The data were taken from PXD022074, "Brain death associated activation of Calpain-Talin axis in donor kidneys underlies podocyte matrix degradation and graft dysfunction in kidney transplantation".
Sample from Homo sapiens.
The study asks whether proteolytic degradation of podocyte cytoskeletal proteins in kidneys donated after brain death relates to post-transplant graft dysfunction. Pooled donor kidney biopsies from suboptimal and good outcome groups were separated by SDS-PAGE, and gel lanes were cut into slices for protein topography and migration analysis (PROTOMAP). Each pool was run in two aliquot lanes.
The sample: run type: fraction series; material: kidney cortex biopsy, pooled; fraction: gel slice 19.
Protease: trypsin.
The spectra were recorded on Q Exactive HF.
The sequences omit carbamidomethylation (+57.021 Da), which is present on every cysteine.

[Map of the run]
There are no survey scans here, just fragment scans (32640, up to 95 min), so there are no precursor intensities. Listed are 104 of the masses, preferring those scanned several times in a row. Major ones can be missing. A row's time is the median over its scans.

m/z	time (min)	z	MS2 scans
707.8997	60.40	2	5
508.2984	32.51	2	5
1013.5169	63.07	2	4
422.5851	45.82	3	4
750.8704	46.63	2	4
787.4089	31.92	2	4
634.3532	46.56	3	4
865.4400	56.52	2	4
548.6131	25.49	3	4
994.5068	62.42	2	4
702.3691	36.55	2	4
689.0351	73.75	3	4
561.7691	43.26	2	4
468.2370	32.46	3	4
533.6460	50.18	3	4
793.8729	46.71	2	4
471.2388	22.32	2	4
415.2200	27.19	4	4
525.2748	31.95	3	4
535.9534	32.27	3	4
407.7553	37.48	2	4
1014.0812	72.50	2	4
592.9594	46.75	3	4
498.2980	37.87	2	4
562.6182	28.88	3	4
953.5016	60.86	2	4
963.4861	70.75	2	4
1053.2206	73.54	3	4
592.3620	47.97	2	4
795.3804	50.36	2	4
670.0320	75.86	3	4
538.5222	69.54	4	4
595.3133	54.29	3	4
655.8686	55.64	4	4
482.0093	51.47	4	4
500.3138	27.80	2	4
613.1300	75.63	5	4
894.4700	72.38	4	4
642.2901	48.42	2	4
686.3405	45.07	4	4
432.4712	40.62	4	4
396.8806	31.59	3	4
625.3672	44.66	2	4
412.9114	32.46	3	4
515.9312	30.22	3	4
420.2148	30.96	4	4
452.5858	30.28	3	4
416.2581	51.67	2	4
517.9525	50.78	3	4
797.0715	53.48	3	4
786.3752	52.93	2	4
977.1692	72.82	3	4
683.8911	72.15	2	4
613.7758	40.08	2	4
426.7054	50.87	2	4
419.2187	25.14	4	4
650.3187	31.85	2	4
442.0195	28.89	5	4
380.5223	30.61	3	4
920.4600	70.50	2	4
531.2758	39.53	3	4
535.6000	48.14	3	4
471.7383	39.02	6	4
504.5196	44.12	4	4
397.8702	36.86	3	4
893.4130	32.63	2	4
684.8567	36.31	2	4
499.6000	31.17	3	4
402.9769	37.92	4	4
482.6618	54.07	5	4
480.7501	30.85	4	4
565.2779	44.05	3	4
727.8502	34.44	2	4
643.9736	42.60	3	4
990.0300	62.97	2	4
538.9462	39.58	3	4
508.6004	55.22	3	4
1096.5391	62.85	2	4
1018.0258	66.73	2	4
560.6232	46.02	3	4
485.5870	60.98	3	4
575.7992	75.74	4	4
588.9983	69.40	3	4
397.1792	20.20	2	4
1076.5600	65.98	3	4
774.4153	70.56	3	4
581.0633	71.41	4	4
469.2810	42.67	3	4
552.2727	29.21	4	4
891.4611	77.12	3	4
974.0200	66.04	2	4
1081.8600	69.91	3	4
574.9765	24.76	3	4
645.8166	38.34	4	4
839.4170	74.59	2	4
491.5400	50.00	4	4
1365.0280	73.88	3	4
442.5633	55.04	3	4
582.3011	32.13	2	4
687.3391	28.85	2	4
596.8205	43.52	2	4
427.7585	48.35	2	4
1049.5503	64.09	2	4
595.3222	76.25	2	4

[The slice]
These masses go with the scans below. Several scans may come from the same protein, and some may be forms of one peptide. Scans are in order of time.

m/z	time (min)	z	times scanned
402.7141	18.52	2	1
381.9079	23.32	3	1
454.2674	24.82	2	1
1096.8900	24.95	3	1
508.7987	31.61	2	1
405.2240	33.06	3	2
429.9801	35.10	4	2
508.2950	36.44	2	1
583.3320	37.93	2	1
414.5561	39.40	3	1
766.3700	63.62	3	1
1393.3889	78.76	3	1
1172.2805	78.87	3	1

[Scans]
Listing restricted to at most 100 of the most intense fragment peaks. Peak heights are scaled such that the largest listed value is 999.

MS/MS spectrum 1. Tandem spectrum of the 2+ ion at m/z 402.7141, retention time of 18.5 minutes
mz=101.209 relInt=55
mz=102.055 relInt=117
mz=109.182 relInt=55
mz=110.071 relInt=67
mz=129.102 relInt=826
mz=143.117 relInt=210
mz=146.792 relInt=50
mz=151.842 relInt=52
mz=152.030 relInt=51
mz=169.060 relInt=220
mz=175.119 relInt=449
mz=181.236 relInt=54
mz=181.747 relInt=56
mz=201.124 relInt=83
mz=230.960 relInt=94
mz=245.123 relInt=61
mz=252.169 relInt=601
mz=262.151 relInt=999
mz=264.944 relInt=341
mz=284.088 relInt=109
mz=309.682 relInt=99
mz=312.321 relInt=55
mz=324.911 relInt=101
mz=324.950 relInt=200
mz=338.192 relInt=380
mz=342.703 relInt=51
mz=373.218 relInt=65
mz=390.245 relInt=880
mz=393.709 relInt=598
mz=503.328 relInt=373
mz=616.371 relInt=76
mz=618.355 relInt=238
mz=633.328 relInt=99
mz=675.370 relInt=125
First choice: EGDLKSR
Posterior probability: 99%
Competing matches: n/a
Source protein: LRP chaperone MESD (MESD, Q14696)
Peak identities:
102.055,a1
169.060,b2-H2O
175.119,y1
245.123,y2-NH3
252.169,y4++
262.151,y2
284.088,b3-H2O
309.682,y5++
338.192,y6++
373.218,y3-NH3
390.245,y3
393.709,parent-H2O++
503.328,y4
618.355,y5
675.370,y6

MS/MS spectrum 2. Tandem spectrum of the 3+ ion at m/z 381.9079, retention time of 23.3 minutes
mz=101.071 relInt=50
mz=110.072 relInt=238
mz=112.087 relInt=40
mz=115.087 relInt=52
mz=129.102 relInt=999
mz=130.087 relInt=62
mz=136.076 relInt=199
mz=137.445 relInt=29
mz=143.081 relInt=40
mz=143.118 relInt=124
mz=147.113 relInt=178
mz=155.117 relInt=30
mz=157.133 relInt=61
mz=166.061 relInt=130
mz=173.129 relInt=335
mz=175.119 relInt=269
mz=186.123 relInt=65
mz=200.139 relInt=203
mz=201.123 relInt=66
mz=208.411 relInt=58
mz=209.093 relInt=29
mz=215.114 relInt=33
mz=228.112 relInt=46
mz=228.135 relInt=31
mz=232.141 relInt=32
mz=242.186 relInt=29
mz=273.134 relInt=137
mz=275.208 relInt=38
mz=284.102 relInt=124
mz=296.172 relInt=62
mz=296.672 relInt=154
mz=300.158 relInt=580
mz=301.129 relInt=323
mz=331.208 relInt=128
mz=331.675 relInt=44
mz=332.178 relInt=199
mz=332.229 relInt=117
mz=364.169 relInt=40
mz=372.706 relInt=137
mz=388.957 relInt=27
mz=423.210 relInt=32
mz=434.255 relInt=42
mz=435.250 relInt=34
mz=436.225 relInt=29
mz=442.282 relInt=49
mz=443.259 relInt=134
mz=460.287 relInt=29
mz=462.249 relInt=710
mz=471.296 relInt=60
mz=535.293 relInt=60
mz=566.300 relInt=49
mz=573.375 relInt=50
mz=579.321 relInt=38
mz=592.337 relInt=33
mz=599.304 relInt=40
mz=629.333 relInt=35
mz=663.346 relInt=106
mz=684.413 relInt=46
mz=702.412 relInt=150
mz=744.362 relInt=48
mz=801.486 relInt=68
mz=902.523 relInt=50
First choice: IKTVELQGKK
Posterior probability: 90%
Competing matches: n/a
Source protein: Ras-related protein Rab-10 (RAB10, P61026)
Peak identities:
101.071,immonium Q
129.102,y1-H2O
130.087,y1-NH3
147.113,y1
242.186,b2
275.208,y2
332.229,y3
443.259,y4-NH3
460.287,y4
573.375,y5
702.412,y6
801.486,y7
902.523,y8

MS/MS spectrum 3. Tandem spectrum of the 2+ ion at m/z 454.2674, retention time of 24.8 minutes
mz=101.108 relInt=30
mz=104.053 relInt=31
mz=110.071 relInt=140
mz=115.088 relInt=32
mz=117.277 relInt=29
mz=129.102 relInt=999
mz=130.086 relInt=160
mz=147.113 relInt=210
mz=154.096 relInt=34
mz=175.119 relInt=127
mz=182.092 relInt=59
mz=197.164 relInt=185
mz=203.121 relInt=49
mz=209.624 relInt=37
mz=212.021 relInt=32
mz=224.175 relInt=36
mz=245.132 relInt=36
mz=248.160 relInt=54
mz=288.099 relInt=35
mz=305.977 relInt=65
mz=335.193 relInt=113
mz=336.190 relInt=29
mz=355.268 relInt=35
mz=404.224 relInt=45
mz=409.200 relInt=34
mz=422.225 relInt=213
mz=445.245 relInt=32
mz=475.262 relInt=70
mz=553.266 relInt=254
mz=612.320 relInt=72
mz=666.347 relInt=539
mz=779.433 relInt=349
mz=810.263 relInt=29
First choice: KLLMSSTK
Posterior probability: 99%
Competing matches: n/a
Source protein: Exosome complex component RRP46 (EXOSC5, Q9NQT4)
Peak identities:
101.108,a1
104.053,immonium M
129.102,y1-H2O
130.086,y1-NH3
147.113,y1
224.175,b2-H2O
245.132,LM internal
248.160,y2
335.193,y3
355.268,b3
422.225,y4
445.245,LLMS internal
553.266,y5
666.347,y6
779.433,y7

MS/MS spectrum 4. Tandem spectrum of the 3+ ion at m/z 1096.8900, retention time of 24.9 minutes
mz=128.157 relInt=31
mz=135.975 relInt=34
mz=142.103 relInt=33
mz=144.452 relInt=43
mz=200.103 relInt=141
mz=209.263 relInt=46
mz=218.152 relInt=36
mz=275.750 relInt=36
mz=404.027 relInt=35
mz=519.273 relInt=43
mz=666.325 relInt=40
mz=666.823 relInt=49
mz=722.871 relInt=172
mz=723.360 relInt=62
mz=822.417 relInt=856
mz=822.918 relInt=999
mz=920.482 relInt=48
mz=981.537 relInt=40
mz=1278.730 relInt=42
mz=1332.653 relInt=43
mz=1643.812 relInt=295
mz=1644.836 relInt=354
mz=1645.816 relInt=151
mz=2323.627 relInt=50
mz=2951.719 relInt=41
First choice: unidentified

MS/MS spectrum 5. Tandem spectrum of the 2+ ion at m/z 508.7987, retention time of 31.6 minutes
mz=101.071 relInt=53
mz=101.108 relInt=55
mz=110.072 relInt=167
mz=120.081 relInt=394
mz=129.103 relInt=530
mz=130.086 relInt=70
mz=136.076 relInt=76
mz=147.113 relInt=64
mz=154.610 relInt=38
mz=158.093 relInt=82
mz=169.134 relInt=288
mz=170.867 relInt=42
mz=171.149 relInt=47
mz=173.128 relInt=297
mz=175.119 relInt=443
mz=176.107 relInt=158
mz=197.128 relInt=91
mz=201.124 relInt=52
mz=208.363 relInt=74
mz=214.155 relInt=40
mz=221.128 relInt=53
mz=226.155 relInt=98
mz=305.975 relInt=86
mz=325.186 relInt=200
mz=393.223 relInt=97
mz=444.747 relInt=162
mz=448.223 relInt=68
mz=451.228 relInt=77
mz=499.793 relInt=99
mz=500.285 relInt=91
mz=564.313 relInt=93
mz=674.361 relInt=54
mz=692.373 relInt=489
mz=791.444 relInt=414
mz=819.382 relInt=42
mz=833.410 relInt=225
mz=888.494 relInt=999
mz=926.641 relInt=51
First choice: KPVQIFER
Posterior probability: 99%
Competing matches: n/a
Source protein: Deoxyguanosine kinase, mitochondrial (DGUOK, Q16854)
Peak identities:
101.071,immonium Q
101.108,a1
120.081,immonium F
158.093,y1-NH3
169.134,PV-CO internal
175.119,y1
197.128,PV internal
226.155,b2
325.186,PVQ internal
444.747,y7++
451.228,y3
499.793,parent-H2O++
500.285,parent-NH3++
564.313,y4
674.361,y5-H2O
692.373,y5
791.444,y6
888.494,y7

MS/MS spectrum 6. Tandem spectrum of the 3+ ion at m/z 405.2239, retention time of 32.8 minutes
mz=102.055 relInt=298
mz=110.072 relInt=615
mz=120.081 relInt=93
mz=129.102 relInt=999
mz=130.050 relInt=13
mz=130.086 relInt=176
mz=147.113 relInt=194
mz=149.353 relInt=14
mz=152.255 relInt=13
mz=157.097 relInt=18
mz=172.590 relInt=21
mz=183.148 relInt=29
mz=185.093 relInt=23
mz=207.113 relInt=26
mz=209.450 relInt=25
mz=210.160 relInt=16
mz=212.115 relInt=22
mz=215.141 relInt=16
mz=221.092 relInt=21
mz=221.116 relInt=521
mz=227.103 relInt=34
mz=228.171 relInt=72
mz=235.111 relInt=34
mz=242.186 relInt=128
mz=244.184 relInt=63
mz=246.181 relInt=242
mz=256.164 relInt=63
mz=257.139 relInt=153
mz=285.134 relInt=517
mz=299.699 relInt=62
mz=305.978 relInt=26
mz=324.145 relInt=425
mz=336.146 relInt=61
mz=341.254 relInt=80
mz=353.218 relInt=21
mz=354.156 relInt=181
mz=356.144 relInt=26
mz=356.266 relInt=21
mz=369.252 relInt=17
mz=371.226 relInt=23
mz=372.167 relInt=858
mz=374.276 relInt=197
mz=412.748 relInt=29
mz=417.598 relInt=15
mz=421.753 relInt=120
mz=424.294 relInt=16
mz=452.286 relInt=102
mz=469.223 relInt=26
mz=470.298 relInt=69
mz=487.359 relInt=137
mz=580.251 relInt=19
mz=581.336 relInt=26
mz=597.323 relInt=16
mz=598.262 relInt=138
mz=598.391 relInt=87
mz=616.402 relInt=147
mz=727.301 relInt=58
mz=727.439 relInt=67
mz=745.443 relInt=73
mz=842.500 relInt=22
First choice: HFSPEELKVK
Posterior probability: 99%
Competing matches: n/a
Source protein: Alpha-crystallin B chain (CRYAB, P02511)
Peak identities:
102.055,immonium E
110.072,immonium H
120.081,immonium F
129.102,y1-H2O
130.086,y1-NH3
147.113,y1
157.097,SP-CO internal
185.093,SP internal
227.103,PE internal
228.171,y2-H2O
235.111,b4++
242.186,LK internal
244.184,y4++
246.181,y2
257.139,a2
285.134,b2
299.699,y5-H2O++
341.254,LKV internal
353.218,ELK-H2O internal
354.156,b3-H2O
356.144,PEE internal
356.266,y3-H2O
371.226,ELK internal
372.167,b3
374.276,y3
412.748,y7-H2O++
421.753,y7++
469.223,b4
470.298,ELKV internal
487.359,y4
580.251,b5-H2O
597.323,PEELK internal
598.262,b5
598.391,y5-H2O
616.402,y5
727.301,b6
727.439,y6-H2O
745.443,y6
842.500,y7

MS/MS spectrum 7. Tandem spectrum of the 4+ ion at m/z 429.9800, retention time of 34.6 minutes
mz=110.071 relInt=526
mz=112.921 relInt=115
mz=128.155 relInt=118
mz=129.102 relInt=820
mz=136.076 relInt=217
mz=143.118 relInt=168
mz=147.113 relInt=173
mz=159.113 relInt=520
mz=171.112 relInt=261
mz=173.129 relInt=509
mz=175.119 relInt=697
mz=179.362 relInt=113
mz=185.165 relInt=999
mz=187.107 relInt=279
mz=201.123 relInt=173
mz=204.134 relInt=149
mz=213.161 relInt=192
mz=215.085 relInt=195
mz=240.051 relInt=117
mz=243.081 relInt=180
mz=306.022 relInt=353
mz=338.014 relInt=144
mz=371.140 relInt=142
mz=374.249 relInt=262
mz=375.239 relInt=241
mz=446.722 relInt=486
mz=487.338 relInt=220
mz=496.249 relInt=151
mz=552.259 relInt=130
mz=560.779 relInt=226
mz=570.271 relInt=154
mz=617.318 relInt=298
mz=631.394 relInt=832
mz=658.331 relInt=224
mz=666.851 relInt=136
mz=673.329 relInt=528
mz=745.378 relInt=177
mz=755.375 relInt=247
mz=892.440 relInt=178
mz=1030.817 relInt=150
First choice: VLGDVIEVHGKHEER
Posterior probability: 99%
Competing matches: n/a
Source protein: Alpha-crystallin B chain (CRYAB, P02511)
Peak identities:
110.071,immonium H
175.119,y1
185.165,a2
213.161,b2
446.722,y7++
496.249,y8++
552.259,y4-H2O
560.779,y9++
570.271,y4
617.318,y10++
658.331,y11-NH3++
666.851,y11++
755.375,y6
892.440,y7

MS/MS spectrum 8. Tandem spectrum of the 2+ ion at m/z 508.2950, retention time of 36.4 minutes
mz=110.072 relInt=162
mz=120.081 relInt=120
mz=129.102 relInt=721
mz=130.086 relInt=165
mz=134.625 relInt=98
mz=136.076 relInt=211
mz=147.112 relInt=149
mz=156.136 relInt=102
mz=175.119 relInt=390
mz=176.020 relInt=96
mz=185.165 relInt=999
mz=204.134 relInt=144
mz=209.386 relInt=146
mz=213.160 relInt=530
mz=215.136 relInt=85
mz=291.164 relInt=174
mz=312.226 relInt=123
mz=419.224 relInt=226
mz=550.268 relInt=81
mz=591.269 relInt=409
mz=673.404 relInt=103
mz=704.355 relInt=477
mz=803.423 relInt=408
First choice: IVVLGDGASGK
Posterior probability: 95%
Competing matches: n/a
Source protein: Ras-related protein Rab-28 (RAB28, P51157)
Peak identities:
129.102,y1-H2O
130.086,y1-NH3
147.112,y1
185.165,a2
204.134,y2
213.160,b2
291.164,y3
312.226,b3
419.224,y5
591.269,y7
704.355,y8
803.423,y9

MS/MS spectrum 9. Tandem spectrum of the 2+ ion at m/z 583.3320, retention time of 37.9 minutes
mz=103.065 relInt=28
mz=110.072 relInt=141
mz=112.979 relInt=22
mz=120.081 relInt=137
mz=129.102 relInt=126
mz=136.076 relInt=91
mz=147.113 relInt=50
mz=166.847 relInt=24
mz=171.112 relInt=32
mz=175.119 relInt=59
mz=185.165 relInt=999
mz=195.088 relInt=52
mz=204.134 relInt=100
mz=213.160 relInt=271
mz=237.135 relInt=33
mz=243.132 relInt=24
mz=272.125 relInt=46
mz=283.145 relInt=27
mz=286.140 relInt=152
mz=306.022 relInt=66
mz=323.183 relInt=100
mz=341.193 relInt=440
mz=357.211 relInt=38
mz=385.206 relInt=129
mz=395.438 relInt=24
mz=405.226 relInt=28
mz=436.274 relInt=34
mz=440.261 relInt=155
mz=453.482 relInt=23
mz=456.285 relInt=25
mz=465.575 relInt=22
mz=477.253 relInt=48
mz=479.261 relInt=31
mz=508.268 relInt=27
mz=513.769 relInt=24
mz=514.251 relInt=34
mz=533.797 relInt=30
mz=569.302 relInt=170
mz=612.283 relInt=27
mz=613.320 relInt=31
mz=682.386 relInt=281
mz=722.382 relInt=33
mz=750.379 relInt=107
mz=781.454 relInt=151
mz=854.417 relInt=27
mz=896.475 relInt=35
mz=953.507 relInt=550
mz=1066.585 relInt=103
Against scan 7, the neutral mass is about 551.24 Da lighter. Recurring here: scan 7's b2. Shifted by that mass: scan 7's y6 to 204.134 (y2 here), y7 to 341.193 (y3 here).
First choice: VLGDVIEVHGK
Posterior probability: 99%
Competing matches: n/a
Source protein: Alpha-crystallin B chain (CRYAB, P02511)
Peak identities:
110.072,immonium H
129.102,y1-H2O
147.113,y1
171.112,LG internal
185.165,a2
195.088,HG internal
204.134,y2
213.160,b2
237.135,VH internal
243.132,IE internal
272.125,GDV internal
286.140,LGD internal
323.183,y3-H2O
341.193,y3
357.211,a4
385.206,b4
440.261,y4
477.253,y9++
479.261,IEVH internal
533.797,y10++
569.302,y5
682.386,y6
781.454,y7
896.475,y8
953.507,y9
1066.585,y10

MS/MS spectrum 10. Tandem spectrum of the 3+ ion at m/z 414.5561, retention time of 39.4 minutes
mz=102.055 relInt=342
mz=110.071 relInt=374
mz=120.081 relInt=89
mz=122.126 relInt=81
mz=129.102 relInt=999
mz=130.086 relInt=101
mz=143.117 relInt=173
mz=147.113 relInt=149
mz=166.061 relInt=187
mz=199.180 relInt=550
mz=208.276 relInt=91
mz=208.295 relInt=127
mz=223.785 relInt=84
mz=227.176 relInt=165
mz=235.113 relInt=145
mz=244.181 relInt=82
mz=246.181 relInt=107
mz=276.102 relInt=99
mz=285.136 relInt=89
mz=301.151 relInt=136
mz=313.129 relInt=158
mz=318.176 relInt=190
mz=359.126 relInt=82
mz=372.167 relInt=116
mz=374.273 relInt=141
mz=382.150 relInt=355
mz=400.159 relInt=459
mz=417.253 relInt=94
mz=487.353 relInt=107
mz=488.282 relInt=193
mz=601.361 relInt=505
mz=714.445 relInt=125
Compared with scan 6, this peptide measures about 28.00 Da heavier. The peaks in common include scan 6's y1, y2, y3, y4 and y4++. Moved by the same mass: scan 6's b2 to 313.129, b3 to 400.159.
First choice: (fo)-HFSPEELKVK
Posterior probability: 85%
Competing matches: n/a
Source protein: Alpha-crystallin B chain (CRYAB, P02511)
Peak identities:
102.055,immonium E
110.071,immonium H
120.081,immonium F
129.102,y1-H2O
130.086,y1-NH3
147.113,y1
166.061,b1
244.181,y4++
246.181,y2
285.136,a2
313.129,b2
372.167,a3
374.273,y3
382.150,b3-H2O
400.159,b3
487.353,y4

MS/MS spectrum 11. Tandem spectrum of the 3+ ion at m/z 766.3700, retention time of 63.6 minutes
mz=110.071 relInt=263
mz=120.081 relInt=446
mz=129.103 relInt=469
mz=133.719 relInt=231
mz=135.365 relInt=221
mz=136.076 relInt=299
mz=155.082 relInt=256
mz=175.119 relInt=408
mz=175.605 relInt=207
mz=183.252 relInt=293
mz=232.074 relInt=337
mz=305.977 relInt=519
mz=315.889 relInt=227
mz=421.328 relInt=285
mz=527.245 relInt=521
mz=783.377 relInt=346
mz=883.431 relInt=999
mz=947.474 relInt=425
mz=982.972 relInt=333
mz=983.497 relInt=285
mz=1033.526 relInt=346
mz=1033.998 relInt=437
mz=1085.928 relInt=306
First choice: ACTAQSLGNLLDMMYREPAR
Posterior probability: 90%
Competing matches: n/a
Source protein: Deoxyguanosine kinase, mitochondrial (DGUOK, Q16854)
Peak identities:
136.076,immonium Y
175.119,y1
232.074,b2
527.245,y8++
783.377,y13++
883.431,y15++
947.474,y16++
982.972,y17++
1033.526,y18++

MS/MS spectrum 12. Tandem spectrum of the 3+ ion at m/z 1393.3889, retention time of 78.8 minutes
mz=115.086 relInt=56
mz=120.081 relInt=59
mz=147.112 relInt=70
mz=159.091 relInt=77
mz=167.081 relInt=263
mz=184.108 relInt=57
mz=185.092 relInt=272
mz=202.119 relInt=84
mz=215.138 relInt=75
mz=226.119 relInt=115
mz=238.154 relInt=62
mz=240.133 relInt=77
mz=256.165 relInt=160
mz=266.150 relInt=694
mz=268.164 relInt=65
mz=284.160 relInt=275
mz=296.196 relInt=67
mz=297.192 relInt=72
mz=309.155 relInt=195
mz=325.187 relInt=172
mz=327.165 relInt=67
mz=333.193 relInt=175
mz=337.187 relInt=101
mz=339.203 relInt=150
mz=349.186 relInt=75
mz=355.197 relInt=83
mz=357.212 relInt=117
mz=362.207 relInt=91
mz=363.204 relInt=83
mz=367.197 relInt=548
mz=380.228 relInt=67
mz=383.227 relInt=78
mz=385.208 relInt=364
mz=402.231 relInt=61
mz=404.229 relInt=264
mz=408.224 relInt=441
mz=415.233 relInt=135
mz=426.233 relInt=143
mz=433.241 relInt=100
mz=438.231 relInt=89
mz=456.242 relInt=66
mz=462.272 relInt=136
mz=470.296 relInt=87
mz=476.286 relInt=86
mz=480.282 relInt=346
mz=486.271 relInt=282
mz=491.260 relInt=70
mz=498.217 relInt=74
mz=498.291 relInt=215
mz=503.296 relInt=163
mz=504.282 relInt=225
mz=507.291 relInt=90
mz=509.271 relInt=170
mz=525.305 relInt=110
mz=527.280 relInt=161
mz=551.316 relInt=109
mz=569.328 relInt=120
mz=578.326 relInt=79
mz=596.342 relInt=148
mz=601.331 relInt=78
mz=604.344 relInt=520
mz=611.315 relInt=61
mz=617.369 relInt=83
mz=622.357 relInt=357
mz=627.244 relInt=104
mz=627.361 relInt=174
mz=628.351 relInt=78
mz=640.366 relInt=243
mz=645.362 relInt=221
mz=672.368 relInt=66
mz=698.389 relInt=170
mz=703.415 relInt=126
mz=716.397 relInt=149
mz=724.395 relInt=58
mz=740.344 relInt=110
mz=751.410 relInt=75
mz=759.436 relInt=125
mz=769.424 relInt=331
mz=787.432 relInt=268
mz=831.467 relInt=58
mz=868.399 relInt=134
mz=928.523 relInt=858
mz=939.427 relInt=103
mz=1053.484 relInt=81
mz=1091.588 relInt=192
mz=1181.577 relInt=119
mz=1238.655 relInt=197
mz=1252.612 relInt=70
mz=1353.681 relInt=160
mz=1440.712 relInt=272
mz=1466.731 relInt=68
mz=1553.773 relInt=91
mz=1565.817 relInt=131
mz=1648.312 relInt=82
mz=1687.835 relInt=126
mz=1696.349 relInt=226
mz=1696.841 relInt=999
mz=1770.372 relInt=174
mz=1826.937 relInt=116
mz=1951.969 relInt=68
First choice: AAPSVTLFPPSSEELQANKATLVCLISDFYPGAVTVAWK
Posterior probability: 99%
Competing matches: n/a
Source protein: Immunoglobulin lambda constant 2 (IGLC2, P0DOY2) (or a close relative)
Peak identities:
115.086,a2
120.081,immonium F
147.112,y1
159.091,immonium W
226.119,PGA internal
240.133,b3
266.150,PSV-H2O internal
284.160,PSV internal
309.155,b4-H2O
325.187,PGAV internal
327.165,b4
333.193,y2
355.197,APSV internal
362.207,TLF internal
385.208,PSVT internal
404.229,y3
408.224,b5-H2O
426.233,b5
486.271,y4-NH3
498.217,PPSSE internal
498.291,PSVTL internal
503.296,y4
509.271,b6-H2O
525.305,PGAVTV internal
527.280,b6
604.344,y5
611.315,y11-NH3++
622.357,b7-H2O
640.366,b7
645.362,PSVTLF internal
703.415,y6
759.436,a8
769.424,b8-H2O
787.432,b8
831.467,y8
928.523,y9
1091.588,y10
1238.655,y11
1353.681,y12
1440.712,y13
1687.835,y31-NH3++
1696.349,y31++

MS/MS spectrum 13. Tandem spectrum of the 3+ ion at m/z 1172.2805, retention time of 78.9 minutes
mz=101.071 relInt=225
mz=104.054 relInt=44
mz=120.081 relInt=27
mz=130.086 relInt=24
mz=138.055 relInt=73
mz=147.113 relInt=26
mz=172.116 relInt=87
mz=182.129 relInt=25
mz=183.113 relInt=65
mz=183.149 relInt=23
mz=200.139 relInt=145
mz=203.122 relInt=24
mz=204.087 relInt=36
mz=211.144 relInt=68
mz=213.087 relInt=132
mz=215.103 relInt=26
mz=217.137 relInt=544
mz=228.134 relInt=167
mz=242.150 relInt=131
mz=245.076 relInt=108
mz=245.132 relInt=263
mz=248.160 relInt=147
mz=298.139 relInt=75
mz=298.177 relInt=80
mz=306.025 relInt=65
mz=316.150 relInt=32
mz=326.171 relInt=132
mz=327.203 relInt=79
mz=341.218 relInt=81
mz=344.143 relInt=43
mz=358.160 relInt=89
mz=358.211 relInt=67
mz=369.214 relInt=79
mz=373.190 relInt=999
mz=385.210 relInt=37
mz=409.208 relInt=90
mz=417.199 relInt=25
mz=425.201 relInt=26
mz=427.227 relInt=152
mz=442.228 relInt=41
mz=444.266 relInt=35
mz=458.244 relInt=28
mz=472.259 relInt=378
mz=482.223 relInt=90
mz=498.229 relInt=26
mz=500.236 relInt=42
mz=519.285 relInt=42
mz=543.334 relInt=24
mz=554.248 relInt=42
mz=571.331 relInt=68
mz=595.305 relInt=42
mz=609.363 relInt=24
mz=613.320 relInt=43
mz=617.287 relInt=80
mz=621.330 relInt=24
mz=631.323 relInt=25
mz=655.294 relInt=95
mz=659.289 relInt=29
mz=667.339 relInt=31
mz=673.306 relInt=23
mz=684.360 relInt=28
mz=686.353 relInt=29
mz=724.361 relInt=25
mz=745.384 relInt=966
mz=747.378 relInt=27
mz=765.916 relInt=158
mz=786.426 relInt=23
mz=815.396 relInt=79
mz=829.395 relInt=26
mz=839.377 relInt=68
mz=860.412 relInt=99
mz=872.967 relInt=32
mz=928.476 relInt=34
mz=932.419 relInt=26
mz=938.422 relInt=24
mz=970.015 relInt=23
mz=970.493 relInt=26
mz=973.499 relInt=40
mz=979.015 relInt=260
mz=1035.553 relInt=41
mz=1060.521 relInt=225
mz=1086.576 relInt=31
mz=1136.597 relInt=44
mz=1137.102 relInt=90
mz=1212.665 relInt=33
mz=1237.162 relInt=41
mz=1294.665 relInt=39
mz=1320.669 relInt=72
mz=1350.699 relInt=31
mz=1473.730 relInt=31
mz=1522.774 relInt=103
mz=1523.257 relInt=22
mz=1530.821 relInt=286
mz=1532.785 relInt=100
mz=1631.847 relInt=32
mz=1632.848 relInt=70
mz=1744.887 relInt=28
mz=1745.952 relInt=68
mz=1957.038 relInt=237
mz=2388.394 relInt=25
First choice: MIQVVDEIDSITTLPDLTPLFISIDPERDTK
Posterior probability: 99%
Competing matches: n/a
Source protein: Protein SCO1 homolog, mitochondrial (SCO1, O75880)
Peak identities:
101.071,immonium Q
104.054,immonium M
120.081,immonium F
130.086,y1-NH3
147.113,y1
183.149,LP-CO internal
200.139,QV-CO internal
211.144,LP internal
213.087,PD internal
215.103,VD internal
217.137,a2
228.134,QV internal
242.150,IQ internal
245.076,DE internal
245.132,b2
248.160,y2
316.150,y5-NH3++
326.171,LPD internal
327.203,QVV internal
341.218,IQV internal
344.143,VDE internal
358.160,DEI internal
358.211,PLF internal
373.190,b3
417.199,DSIT internal
442.228,QVVD internal
444.266,a4
472.259,b4
498.229,DPER internal
519.285,y4
543.334,a5
571.331,b5
686.353,b6
745.384,y6
765.916,y13++
815.396,b7
860.412,y7
872.967,y15++
928.476,b8
970.015,y17-H2O++
970.493,y17-NH3++
973.499,y8
979.015,y17++
1035.553,y18++
1060.521,y9
1136.597,y20++
1137.102,y20++ isotope
1320.669,y11
1350.699,y24++
1530.821,y13
1631.847,y14
1957.038,y17

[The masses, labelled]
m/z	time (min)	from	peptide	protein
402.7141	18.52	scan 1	EGDLKSR	MESD
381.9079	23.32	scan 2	IKTVELQGKK	RAB10
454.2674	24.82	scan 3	KLLMSSTK	EXOSC5
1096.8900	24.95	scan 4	unknown	-
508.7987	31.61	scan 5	KPVQIFER	DGUOK
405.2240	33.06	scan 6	HFSPEELKVK	CRYAB
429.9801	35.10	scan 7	VLGDVIEVHGKHEER	CRYAB
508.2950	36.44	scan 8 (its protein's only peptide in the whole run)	IVVLGDGASGK	RAB28 (rests on one peptide)
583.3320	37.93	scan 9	VLGDVIEVHGK	CRYAB
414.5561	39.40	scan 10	(fo)-HFSPEELKVK	CRYAB
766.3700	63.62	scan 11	ACTAQSLGNLLDMMYREPAR	DGUOK
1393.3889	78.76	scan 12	AAPSVTLFPPSSEELQANKATLVCLISDFYPGAVTVAWK	IGLC2 (or a close relative)
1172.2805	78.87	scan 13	MIQVVDEIDSITTLPDLTPLFISIDPERDTK	SCO1

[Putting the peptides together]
- Scans 5 and 11: 2 peptides of Deoxyguanosine kinase, mitochondrial (DGUOK, Q16854). These scans cover residues 86-105 and 135-142 of its 277 residues.
- Scans 6, 7, 9 and 10: 3 peptides of Alpha-crystallin B chain (CRYAB, P02511). These scans cover residues 83-107 of its 175 residues.